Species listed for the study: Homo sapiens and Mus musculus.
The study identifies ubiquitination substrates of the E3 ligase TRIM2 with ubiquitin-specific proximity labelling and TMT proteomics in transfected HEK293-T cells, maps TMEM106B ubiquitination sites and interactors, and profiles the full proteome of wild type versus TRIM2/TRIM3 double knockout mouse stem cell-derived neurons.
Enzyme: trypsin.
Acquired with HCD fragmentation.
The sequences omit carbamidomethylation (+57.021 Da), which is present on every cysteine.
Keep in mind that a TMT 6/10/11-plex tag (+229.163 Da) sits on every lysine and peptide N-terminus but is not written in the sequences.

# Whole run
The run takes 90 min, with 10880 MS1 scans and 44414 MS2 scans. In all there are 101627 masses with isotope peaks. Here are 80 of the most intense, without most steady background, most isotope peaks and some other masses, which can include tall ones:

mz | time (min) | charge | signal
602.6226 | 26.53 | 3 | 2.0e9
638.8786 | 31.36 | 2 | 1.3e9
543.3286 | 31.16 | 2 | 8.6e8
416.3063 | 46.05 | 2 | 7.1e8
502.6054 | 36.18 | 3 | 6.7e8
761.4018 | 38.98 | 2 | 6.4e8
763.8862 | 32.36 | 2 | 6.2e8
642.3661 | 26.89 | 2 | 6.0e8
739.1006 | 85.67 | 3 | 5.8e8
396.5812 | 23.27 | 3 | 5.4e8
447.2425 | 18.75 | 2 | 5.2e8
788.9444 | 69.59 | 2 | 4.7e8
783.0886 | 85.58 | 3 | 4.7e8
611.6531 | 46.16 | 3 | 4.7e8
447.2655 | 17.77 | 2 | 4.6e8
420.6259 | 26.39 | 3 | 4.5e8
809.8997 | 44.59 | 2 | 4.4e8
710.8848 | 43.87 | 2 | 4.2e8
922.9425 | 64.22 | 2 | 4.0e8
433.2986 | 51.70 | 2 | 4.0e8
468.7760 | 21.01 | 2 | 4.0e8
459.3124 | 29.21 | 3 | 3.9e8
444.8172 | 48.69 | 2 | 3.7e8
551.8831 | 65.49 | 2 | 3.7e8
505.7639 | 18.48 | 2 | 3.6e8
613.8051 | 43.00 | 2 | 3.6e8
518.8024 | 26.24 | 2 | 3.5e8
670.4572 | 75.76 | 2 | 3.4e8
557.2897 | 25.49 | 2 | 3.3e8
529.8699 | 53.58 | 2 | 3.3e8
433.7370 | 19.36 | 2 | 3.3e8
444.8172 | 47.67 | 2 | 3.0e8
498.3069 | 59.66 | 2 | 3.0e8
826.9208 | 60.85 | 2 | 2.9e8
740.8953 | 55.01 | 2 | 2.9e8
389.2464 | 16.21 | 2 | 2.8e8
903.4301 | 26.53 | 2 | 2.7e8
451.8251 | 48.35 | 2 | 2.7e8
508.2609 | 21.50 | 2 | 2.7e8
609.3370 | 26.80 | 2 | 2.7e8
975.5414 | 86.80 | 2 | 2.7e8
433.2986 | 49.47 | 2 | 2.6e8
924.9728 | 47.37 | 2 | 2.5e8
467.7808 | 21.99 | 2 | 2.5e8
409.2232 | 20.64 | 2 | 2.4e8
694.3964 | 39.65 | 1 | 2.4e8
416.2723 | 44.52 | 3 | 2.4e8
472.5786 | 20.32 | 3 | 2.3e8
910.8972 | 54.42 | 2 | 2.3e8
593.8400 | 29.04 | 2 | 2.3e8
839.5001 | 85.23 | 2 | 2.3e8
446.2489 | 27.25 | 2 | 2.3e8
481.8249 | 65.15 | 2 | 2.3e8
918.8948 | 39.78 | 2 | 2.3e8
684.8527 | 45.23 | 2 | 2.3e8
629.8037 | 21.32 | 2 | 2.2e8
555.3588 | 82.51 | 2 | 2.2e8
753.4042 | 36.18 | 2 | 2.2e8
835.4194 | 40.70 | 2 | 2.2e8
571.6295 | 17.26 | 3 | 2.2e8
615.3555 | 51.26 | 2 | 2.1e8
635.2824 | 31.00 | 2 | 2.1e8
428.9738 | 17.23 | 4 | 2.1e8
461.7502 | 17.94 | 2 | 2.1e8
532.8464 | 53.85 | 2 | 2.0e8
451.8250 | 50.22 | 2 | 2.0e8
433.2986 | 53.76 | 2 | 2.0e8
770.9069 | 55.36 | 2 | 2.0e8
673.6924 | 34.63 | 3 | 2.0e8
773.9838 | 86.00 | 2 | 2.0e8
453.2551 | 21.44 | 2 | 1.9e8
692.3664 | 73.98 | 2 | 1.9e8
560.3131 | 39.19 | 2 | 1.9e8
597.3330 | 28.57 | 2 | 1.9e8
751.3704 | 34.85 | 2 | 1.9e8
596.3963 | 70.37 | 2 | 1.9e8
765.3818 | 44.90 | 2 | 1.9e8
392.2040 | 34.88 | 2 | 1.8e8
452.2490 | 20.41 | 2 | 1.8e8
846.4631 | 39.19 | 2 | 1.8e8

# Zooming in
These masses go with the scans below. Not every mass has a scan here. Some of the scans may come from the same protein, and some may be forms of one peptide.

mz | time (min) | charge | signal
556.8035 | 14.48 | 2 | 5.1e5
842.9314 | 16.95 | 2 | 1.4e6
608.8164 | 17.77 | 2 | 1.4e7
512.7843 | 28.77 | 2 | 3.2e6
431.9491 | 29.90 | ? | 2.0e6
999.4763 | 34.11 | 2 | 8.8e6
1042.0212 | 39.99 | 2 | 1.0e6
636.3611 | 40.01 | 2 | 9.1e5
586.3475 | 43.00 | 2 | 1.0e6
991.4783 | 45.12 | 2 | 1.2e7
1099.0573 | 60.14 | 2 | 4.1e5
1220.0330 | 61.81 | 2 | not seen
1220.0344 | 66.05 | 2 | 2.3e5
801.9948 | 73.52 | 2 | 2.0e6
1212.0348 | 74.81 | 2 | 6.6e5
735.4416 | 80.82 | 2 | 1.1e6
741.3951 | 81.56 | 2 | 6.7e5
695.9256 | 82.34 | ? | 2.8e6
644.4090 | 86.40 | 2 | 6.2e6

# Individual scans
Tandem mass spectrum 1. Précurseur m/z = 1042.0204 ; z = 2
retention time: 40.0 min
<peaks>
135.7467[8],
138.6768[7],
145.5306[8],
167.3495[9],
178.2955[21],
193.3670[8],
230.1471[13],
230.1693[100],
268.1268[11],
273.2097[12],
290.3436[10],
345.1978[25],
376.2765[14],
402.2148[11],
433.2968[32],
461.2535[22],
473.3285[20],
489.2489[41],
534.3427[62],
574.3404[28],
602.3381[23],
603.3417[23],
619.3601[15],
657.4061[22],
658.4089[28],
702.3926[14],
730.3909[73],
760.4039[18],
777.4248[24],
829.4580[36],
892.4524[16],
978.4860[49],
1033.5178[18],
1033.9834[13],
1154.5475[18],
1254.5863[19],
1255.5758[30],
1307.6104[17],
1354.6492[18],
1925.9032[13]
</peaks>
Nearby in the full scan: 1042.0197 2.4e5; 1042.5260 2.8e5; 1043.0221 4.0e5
Peptide: DGSLQVTCTDQDTGK
Conf.: 99%
Protein: Heat shock 70 kDa protein 14 (Hspa14, Q99M31)
Interpreted peaks: 230.1693: whole tag | 345.1978: b1 | 376.2765: y1 | 402.2148: b2 | 433.2968: y2 | 461.2535: a3 | 489.2489: b3 | 534.3427: y3 | 574.3404: a4 | 602.3381: b4 | 702.3926: a5 | 730.3909: b5 | 760.4039: y5-NH3 | 777.4248: y5 | 829.4580: b6 | 892.4524: y6 | 1033.5178: parent-NH3²⁺ | 1254.5863: y9

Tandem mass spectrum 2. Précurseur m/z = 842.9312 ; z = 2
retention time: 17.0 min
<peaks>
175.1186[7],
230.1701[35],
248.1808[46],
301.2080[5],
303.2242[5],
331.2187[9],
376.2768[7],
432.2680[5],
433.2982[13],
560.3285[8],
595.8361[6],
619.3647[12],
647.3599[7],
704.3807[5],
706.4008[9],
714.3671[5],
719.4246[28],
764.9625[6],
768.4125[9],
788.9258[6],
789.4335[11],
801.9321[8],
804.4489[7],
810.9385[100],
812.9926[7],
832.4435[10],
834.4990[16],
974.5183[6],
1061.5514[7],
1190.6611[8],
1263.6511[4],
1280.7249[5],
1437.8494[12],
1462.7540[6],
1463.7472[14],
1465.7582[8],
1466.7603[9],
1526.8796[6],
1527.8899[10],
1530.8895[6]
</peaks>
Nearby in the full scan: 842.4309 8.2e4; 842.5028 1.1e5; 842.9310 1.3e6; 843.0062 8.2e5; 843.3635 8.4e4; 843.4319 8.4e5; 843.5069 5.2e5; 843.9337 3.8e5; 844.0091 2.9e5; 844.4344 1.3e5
Peptide: TTQSGQM(+15.99)SGEGK
Conf.: 99%
Protein: Cleavage and polyadenylation specificity factor subunit 6 (Cpsf6, Q6NVF9)
Interpreted peaks: 230.1701: whole tag | 303.2242: a1 | 331.2187: b1 | 376.2768: y1 | 432.2680: b2 | 433.2982: y2 | 560.3285: b3 | 619.3647: y4 | 647.3599: b4 | 704.3807: b5 | 706.4008: y5 | 789.4335: y6-CH4SO | 804.4489: a6 | 810.9385: parent-CH4SO²⁺ | 832.4435: b6 | 974.5183: y8-CH4SO | 1061.5514: y9-CH4SO

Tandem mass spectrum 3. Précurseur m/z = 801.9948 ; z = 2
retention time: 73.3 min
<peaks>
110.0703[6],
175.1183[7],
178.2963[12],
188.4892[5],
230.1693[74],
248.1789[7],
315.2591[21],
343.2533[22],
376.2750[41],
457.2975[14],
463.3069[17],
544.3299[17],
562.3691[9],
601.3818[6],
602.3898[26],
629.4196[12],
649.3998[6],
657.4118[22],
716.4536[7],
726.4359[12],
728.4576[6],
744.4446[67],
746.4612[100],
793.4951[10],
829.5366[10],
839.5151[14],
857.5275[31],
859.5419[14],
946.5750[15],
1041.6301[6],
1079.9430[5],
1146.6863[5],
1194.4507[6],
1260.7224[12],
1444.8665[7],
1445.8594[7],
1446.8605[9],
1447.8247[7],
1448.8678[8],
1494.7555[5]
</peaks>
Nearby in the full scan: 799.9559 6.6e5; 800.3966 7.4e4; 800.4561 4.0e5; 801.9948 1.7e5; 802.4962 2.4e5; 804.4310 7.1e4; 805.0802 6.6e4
Peptide: LNSLSIPSVSK
Conf.: 99%
Protein: Guided entry of tail-anchored proteins factor CAMLG (Camlg, P49070)
Interpreted peaks: 230.1693: whole tag | 315.2591: a1 | 343.2533: b1 | 376.2750: y1 | 457.2975: b2 | 463.3069: y2 | 544.3299: b3 | 562.3691: y3 | 629.4196: a4 | 649.3998: y4 | 657.4118: b4 | 716.4536: a5 | 726.4359: b5-H2O | 728.4576: y5-H2O | 744.4446: b5 | 746.4612: y5 | 829.5366: a6 | 839.5151: b6-H2O | 857.5275: b6 | 859.5419: y6 | 946.5750: y7 | 1146.6863: y9 | 1260.7224: y10

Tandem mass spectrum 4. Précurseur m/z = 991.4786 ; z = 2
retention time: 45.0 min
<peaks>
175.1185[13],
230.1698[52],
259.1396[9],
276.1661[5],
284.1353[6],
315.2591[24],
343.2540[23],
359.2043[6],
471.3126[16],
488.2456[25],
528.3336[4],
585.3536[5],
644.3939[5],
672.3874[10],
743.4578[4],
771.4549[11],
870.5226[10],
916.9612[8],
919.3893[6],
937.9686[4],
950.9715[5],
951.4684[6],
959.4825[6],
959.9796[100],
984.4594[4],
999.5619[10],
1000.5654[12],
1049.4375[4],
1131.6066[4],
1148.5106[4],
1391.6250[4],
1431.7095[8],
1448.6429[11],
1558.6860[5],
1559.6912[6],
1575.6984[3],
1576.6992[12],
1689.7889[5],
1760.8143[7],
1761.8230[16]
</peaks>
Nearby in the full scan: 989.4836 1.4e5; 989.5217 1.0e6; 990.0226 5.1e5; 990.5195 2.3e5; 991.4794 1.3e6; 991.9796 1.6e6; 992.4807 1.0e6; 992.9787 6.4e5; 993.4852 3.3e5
Peptide: IQGGSVVEM(+15.99)QGDEMTR
Conf.: 75%
Other possibilities: IQGGSVVEMQGDEM(+15.99)TR (20%)
Protein: Isocitrate dehydrogenase [NADP] cytoplasmic (Idh1, O88844)
Interpreted peaks, taking the likeliest candidate: 175.1185: y1 | 230.1698: whole tag | 259.1396: y2-NH3 | 276.1661: y2 | 315.2591: a1 | 343.2540: b1 | 471.3126: b2 | 528.3336: b3 | 585.3536: b4 | 644.3939: a5 | 672.3874: b5 | 743.4578: a6 | 771.4549: b6 | 870.5226: b7 | 919.3893: y8-CH4SO | 959.4825: parent-CH4SO²⁺ | 999.5619: b8 | 1575.6984: y15-CH4SO

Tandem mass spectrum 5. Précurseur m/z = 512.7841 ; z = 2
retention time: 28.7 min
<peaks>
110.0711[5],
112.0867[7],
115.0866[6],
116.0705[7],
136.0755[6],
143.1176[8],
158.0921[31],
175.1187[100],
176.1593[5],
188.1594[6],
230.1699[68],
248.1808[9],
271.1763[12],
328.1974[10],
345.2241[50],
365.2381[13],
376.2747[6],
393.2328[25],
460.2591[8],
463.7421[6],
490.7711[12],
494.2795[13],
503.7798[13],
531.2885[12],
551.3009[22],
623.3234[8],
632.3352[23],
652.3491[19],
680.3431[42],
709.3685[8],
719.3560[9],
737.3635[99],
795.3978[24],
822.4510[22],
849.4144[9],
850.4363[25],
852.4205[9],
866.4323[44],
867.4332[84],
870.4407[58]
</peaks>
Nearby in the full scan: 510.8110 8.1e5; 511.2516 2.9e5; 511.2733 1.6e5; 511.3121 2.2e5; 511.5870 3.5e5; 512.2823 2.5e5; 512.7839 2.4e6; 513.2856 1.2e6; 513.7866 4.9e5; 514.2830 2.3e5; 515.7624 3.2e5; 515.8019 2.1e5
Peptide: YTGEGLR
Conf.: 99%
Protein: Low-density lipoprotein receptor-related protein 6 (Lrp6, O88572)
Interpreted peaks: 112.0867: R-NH3 immonium | 136.0755: Y immonium | 158.0921: y1-NH3 | 175.1187: y1 | 230.1699: whole tag | 271.1763: y2-NH3 | 328.1974: y3-NH3 | 345.2241: y3 | 365.2381: a1 | 393.2328: b1 | 494.2795: b2 | 503.7798: parent-H2O²⁺ | 531.2885: y5 | 551.3009: b3 | 632.3352: y6 | 652.3491: a4 | 680.3431: b4 | 709.3685: a5 | 719.3560: b5-H2O | 737.3635: b5

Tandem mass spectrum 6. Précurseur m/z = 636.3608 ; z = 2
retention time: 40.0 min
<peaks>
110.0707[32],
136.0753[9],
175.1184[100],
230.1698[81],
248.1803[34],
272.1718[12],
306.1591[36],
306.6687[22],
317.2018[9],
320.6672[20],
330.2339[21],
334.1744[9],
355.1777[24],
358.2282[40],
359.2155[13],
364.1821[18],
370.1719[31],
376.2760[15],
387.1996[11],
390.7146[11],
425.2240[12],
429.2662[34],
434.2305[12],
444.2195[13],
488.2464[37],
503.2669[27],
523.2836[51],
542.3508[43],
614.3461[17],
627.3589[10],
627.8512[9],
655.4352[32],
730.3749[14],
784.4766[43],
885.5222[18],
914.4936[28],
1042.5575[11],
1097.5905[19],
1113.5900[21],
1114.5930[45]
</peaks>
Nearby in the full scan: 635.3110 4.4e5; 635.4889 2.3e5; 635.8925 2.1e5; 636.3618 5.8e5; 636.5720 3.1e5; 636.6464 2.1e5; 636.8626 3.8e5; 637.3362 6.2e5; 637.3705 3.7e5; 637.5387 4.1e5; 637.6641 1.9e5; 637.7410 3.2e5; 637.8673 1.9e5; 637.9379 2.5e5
Peptide: QAILETPDR
Conf.: 99%
Protein: Forkhead box protein P4 (Foxp4, Q9DBY0)
Interpreted peaks: 175.1184: y1 | 230.1698: whole tag | 330.2339: a1 | 358.2282: b1 | 370.1719: y3-NH3 | 387.1996: y3 | 429.2662: b2 | 488.2464: y4 | 542.3508: b3 | 627.3589: parent-H2O²⁺ | 627.8512: parent-NH3²⁺ | 655.4352: b4 | 730.3749: y6 | 784.4766: b5 | 885.5222: b6 | 914.4936: y8

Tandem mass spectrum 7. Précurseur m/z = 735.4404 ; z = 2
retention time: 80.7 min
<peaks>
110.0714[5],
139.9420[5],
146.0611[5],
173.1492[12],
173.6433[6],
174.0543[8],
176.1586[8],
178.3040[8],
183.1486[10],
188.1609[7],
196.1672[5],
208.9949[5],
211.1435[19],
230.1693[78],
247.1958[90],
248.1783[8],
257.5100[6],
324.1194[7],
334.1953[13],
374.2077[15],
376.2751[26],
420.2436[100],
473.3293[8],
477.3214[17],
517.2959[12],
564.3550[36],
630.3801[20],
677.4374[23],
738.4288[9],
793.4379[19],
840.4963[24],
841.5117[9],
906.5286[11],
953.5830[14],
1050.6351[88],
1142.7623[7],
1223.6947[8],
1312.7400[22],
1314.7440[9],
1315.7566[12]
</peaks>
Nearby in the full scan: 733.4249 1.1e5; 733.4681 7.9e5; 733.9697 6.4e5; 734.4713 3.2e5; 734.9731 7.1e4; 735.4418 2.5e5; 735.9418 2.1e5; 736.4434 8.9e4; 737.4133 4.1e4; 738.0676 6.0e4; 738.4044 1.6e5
Peptide: W(+3.99)PLYLSTK
Conf.: 90%
Protein: Isocitrate dehydrogenase [NADP] cytoplasmic (Idh1, O88844) (or a close relative)
Interpreted peaks: 183.1486: int PL-CO | 211.1435: int PL | 230.1693: whole tag | 374.2077: int PLY | 376.2751: y1 | 420.2436: b1 | 477.3214: y2 | 517.2959: b2 | 564.3550: y3 | 630.3801: b3 | 677.4374: y4 | 793.4379: b4 | 840.4963: y5 | 906.5286: b5 | 953.5830: y6 | 1050.6351: y7

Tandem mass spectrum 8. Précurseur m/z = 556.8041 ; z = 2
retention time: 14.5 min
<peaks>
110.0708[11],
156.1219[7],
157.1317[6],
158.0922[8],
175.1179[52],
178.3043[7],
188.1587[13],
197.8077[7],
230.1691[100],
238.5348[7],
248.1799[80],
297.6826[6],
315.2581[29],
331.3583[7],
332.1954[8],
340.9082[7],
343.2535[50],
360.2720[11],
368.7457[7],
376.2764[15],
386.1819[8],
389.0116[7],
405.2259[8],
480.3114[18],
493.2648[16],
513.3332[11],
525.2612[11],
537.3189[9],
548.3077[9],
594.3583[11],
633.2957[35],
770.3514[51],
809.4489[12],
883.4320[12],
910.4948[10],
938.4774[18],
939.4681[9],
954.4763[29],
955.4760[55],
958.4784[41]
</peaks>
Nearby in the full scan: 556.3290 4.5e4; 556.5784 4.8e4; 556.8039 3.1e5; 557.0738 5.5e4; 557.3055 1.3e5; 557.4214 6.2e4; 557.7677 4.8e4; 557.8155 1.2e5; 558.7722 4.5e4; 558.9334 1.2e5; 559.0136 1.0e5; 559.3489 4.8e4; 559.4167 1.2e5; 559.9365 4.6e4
Peptide: LHGGSQER
Conf.: 95%
Protein: Protein arginine methyltransferase NDUFAF7, mitochondrial (Ndufaf7, Q9CWG8)
Interpreted peaks: 110.0708: H immonium | 158.0922: y1-NH3 | 175.1179: y1 | 230.1691: whole tag | 297.6826: b4²⁺ | 315.2581: a1 | 332.1954: b5-H2O²⁺ | 343.2535: b1 | 405.2259: b6²⁺ | 480.3114: b2 | 594.3583: b4 | 633.2957: y6 | 770.3514: y7 | 809.4489: b6 | 910.4948: a7 | 938.4774: b7

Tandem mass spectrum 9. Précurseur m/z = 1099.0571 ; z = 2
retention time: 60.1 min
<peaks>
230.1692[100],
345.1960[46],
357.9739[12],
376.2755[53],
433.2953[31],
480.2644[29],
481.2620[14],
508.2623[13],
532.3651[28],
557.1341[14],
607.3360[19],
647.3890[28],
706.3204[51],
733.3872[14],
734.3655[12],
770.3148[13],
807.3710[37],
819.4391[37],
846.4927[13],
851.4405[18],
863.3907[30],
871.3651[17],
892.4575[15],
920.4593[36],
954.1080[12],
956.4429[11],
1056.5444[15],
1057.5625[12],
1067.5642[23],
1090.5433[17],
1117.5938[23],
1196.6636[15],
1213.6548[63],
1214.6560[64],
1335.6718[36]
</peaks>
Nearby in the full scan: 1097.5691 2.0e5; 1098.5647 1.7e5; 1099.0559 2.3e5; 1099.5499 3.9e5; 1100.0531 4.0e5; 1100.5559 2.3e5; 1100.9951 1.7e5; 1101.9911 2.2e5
Peptide: DYM(+15.99)DTLPPTVGDDVGK
Conf.: 99%
Protein: Cleavage and polyadenylation specificity factor subunit 6 (Cpsf6, Q6NVF9)
Interpreted peaks: 230.1692: whole tag | 345.1960: b1 | 376.2755: y1 | 433.2953: y2 | 480.2644: a2 | 508.2623: b2 | 532.3651: y3 | 607.3360: y10²⁺ | 647.3890: y4 | 706.3204: b4-CH4SO | 770.3148: b4 | 807.3710: b5-CH4SO | 819.4391: y6 | 871.3651: b5 | 920.4593: b6-CH4SO | 1090.5433: parent-NH3²⁺ | 1213.6548: y10 | 1214.6560: y10 iso1

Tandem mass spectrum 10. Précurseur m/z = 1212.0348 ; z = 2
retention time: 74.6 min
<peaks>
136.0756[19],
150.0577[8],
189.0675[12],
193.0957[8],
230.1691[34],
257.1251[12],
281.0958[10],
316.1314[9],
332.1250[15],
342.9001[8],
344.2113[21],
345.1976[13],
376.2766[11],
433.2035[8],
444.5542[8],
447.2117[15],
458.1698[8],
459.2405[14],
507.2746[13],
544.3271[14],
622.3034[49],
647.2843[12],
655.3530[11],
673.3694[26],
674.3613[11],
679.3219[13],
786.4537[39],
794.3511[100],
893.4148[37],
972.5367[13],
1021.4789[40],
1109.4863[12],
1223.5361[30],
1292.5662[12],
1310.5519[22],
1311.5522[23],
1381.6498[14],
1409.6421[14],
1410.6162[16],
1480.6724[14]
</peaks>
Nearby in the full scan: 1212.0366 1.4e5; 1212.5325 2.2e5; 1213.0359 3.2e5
Peptide: NYDGDVQSDSVAQGYGSLGMM
Conf.: 99%
Protein: Isocitrate dehydrogenase [NADP] cytoplasmic (Idh1, O88844)
Interpreted peaks: 136.0756: Y immonium | 150.0577: y1 | 189.0675: int GM | 230.1691: whole tag | 257.1251: int AQG | 281.0958: y2 | 344.2113: b1 | 507.2746: b2 | 622.3034: b3 | 679.3219: b4 | 794.3511: b5 | 893.4148: b6 | 1021.4789: b7 | 1223.5361: b9 | 1292.5662: b10-H2O | 1310.5519: b10 | 1311.5522: b10 iso1 | 1409.6421: b11 | 1480.6724: b12

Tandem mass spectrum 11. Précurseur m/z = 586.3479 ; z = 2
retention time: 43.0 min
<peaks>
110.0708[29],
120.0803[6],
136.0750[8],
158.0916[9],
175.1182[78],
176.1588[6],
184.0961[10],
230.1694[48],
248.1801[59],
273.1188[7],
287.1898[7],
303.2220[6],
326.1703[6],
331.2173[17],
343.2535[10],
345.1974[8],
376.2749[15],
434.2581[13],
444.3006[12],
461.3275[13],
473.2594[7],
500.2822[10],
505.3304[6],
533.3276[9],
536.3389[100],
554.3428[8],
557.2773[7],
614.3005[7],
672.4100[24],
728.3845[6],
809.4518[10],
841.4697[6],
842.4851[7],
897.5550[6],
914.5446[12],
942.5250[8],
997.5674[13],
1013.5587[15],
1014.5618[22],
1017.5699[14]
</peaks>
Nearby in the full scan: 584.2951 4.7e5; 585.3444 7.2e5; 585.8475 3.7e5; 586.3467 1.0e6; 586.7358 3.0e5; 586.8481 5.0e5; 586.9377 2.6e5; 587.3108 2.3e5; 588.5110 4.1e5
Peptide: NPPW(+3.99)IRR
Conf.: 70%
Other possibilities: QCPLLRR (15%); something unlisted (15%)
Protein: Large ribosomal subunit protein uL24m (MRPL24, Q96A35, Homo sapiens), if the peptide is right
Interpreted peaks, taking the likeliest candidate: 158.0916: y1-NH3 | 175.1182: y1 | 230.1694: whole tag | 331.2173: y2 | 444.3006: y3 | 728.3845: b4 | 841.4697: b5 | 997.5674: b6

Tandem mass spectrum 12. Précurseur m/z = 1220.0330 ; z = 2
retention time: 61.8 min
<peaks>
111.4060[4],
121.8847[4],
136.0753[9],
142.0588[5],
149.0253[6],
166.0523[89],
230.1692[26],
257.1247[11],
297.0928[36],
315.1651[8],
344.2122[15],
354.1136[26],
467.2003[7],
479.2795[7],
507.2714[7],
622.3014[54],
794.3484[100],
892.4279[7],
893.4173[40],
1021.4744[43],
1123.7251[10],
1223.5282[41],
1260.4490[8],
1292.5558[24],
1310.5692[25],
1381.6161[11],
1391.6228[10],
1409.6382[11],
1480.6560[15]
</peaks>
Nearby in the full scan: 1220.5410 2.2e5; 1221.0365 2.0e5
Against scan 10, the neutral mass is about 16.00 Da heavier. Shared peaks include that scan's b3, b5, b6, b7, b9, b10, b11 and b12. Shifted by that mass: that scan's y1 to 166.0523, y2 to 297.0928.
Peptide: NYDGDVQSDSVAQGYGSLGMM(+15.99)
Conf.: 95%
Protein: Isocitrate dehydrogenase [NADP] cytoplasmic (Idh1, O88844)
Interpreted peaks: 136.0753: Y immonium | 166.0523: y1 | 230.1692: whole tag | 257.1247: int AQG | 297.0928: y2 | 315.1651: int VQS | 344.2122: b1 | 354.1136: y3 | 467.2003: y4 | 479.2795: a2 | 507.2714: b2 | 622.3014: b3 | 794.3484: b5 | 893.4173: b6 | 1021.4744: b7 | 1223.5282: b9 | 1292.5558: b10-H2O | 1310.5692: b10 | 1391.6228: b11-H2O | 1409.6382: b11 | 1480.6560: b12

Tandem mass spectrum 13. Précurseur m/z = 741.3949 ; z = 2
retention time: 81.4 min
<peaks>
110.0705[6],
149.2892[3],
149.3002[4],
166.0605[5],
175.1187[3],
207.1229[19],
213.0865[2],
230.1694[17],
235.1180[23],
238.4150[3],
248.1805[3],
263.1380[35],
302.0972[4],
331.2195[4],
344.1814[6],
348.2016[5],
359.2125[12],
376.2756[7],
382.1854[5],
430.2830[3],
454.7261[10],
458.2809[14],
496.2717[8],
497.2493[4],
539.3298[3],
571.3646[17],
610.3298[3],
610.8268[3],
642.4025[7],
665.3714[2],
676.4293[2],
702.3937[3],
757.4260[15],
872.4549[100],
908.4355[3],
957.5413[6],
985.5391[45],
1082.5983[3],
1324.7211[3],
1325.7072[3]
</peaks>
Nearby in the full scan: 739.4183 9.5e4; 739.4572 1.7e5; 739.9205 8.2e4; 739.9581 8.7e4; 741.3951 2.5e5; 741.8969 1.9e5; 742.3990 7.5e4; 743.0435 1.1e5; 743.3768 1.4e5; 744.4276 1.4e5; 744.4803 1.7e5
Peptide: EVIADDLPHPF
Conf.: 99%
Protein: Low-density lipoprotein receptor-related protein 6 (Lrp6, O88572)
Interpreted peaks: 110.0705: H immonium | 207.1229: int PH-CO | 230.1694: whole tag | 235.1180: int PH | 263.1380: y2 | 302.0972: int ADD | 331.2195: a1 | 348.2016: int LPH | 359.2125: b1 | 382.1854: y3-H2O | 430.2830: a2 | 458.2809: b2 | 497.2493: y4 | 571.3646: b3 | 610.3298: y5 | 642.4025: b4 | 757.4260: b5 | 872.4549: b6 | 957.5413: a7 | 985.5391: b7 | 1082.5983: b8

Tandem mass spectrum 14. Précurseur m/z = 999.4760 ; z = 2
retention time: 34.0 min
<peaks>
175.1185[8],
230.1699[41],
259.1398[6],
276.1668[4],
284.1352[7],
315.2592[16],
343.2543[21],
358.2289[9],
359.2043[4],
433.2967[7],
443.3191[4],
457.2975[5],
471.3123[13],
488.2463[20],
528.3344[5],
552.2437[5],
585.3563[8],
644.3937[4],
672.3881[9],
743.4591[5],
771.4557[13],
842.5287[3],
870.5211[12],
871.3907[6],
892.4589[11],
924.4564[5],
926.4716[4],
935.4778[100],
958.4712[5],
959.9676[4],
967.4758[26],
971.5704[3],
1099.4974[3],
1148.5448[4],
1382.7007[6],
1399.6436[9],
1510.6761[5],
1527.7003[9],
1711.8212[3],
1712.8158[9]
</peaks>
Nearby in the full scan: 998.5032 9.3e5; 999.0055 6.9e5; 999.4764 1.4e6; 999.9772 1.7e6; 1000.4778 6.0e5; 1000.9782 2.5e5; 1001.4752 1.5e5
Peptide: IQGGSVVEM(+15.99)QGDEM(+15.99)TR
Conf.: 99%
Protein: Isocitrate dehydrogenase [NADP] cytoplasmic (Idh1, O88844)
Interpreted peaks: 175.1185: y1 | 230.1699: whole tag | 259.1398: y2-NH3 | 276.1668: y2 | 315.2592: a1 | 343.2543: b1 | 359.2043: y3-CH4SO | 443.3191: a2 | 471.3123: b2 | 488.2463: y4-CH4SO | 528.3344: b3 | 552.2437: y4 | 585.3563: b4 | 644.3937: a5 | 672.3881: b5 | 743.4591: a6 | 771.4557: b6 | 842.5287: a7 | 870.5211: b7 | 967.4758: parent-CH4SO²⁺

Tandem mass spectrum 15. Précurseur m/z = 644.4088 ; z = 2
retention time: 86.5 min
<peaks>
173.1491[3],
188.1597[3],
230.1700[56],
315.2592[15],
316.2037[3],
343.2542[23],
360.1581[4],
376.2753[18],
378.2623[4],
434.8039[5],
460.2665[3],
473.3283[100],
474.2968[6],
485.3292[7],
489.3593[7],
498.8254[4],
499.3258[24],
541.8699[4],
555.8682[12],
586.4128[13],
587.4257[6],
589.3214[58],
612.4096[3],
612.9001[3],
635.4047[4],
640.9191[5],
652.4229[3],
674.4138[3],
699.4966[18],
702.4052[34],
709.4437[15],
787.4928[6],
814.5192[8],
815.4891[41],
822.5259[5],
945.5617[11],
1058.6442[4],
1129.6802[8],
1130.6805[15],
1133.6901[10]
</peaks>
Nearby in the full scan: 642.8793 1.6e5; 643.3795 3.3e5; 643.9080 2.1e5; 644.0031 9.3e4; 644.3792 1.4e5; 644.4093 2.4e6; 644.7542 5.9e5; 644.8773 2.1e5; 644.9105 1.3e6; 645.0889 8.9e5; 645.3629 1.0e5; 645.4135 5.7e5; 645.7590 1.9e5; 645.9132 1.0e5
Peptide: LMDLLPK
Conf.: 90%
Other possibilities: IMDLLPK (10%)
Protein: Cleavage and polyadenylation specificity factor subunit 6 (Cpsf6, Q6NVF9) (or a close relative)
Interpreted peaks, taking the likeliest candidate: 230.1700: whole tag | 315.2592: a1 | 343.2542: b1 | 360.1581: int MDL | 376.2753: y1 | 473.3283: y2 | 474.2968: b2 | 586.4128: y3 | 589.3214: b3 | 635.4047: parent-H2O²⁺ | 674.4138: a4 | 699.4966: y4 | 702.4052: b4 | 787.4928: a5 | 814.5192: y5 | 815.4891: b5 | 945.5617: y6

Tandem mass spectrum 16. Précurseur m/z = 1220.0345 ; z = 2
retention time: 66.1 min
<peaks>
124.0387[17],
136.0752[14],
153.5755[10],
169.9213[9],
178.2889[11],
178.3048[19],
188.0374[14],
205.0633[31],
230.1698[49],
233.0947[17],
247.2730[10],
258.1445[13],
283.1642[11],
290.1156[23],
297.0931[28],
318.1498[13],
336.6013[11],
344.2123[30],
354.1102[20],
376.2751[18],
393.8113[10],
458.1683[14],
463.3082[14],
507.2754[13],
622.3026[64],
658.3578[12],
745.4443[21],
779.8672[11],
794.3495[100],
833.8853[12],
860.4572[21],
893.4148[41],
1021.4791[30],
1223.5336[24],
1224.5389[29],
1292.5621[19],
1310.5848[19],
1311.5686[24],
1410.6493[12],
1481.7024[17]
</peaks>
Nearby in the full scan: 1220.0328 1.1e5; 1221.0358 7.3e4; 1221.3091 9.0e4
The same precursor as scan 12, but 4 min later. A modification may sit on another residue here, which would move the fragments between the two sites. The peaks in common include scan 12's b2, b3, b5, b6, b7, b9, y2 and y3.
Peptide: NYDGDVQSDSVAQGYGSLGM(+15.99)M
Conf.: 80%
Other possibilities: NYDGDVQSDSVAQGYGSLGMM(+15.99) (20%)
Protein: Isocitrate dehydrogenase [NADP] cytoplasmic (Idh1, O88844)
Interpreted peaks, taking the likeliest candidate: 136.0752: Y immonium | 205.0633: int GM(+15.99) | 230.1698: whole tag | 233.0947: y2-CH4SO | 258.1445: int SVA | 290.1156: y3-CH4SO | 297.0931: y2 | 318.1498: int LGM(+15.99) | 344.2123: b1 | 354.1102: y3 | 507.2754: b2 | 622.3026: b3 | 794.3495: b5 | 893.4148: b6 | 1021.4791: b7 | 1223.5336: b9 | 1224.5389: b9 iso1 | 1292.5621: b10-H2O

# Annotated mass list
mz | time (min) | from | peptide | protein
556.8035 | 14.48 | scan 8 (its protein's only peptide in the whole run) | LHGGSQER | Ndufaf7 (rests on one peptide)
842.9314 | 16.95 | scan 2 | TTQSGQM(+15.99)SGEGK | Cpsf6
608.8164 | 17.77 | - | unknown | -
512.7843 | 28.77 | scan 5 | YTGEGLR | Lrp6
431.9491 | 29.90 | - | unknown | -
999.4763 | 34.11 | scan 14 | IQGGSVVEM(+15.99)QGDEM(+15.99)TR | Idh1
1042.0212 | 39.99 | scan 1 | DGSLQVTCTDQDTGK | Hspa14
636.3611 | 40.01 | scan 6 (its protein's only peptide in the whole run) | QAILETPDR | Foxp4 (rests on one peptide)
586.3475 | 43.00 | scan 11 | NPPW(+3.99)IRR (uncertain) | MRPL24, if the peptide is right
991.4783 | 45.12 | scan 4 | IQGGSVVEM(+15.99)QGDEMTR (site uncertain) | Idh1
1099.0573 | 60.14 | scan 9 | DYM(+15.99)DTLPPTVGDDVGK | Cpsf6
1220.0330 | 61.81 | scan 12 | NYDGDVQSDSVAQGYGSLGMM(+15.99) | Idh1
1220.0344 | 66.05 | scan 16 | NYDGDVQSDSVAQGYGSLGM(+15.99)M (site uncertain) | Idh1
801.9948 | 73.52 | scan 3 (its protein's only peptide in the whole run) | LNSLSIPSVSK | Camlg (rests on one peptide)
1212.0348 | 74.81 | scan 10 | NYDGDVQSDSVAQGYGSLGMM | Idh1
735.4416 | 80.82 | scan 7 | W(+3.99)PLYLSTK | Idh1 (or a close relative)
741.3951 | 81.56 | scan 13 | EVIADDLPHPF | Lrp6
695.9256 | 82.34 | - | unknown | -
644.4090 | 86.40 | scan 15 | LMDLLPK | Cpsf6 (or a close relative)

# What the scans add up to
- Scans 2, 9 and 15: 3 peptides of Cleavage and polyadenylation specificity factor subunit 6 (Cpsf6, Q6NVF9). These scans cover residues 51-66, 140-146 and 174-185 of its 551 residues. 1 of the peptides could also come from a close relative.
- Scans 4, 7, 10, 12, 14 and 16: 3 peptides of Isocitrate dehydrogenase [NADP] cytoplasmic (Idh1, O88844). These scans cover residues 5-20, 205-212 and 271-291 of its 414 residues. 1 of the peptides could also come from a close relative.
- Scans 5 and 13: 2 peptides of Low-density lipoprotein receptor-related protein 6 (Lrp6, O88572). These scans cover residues 253-259 and 826-836 of its 1613 residues.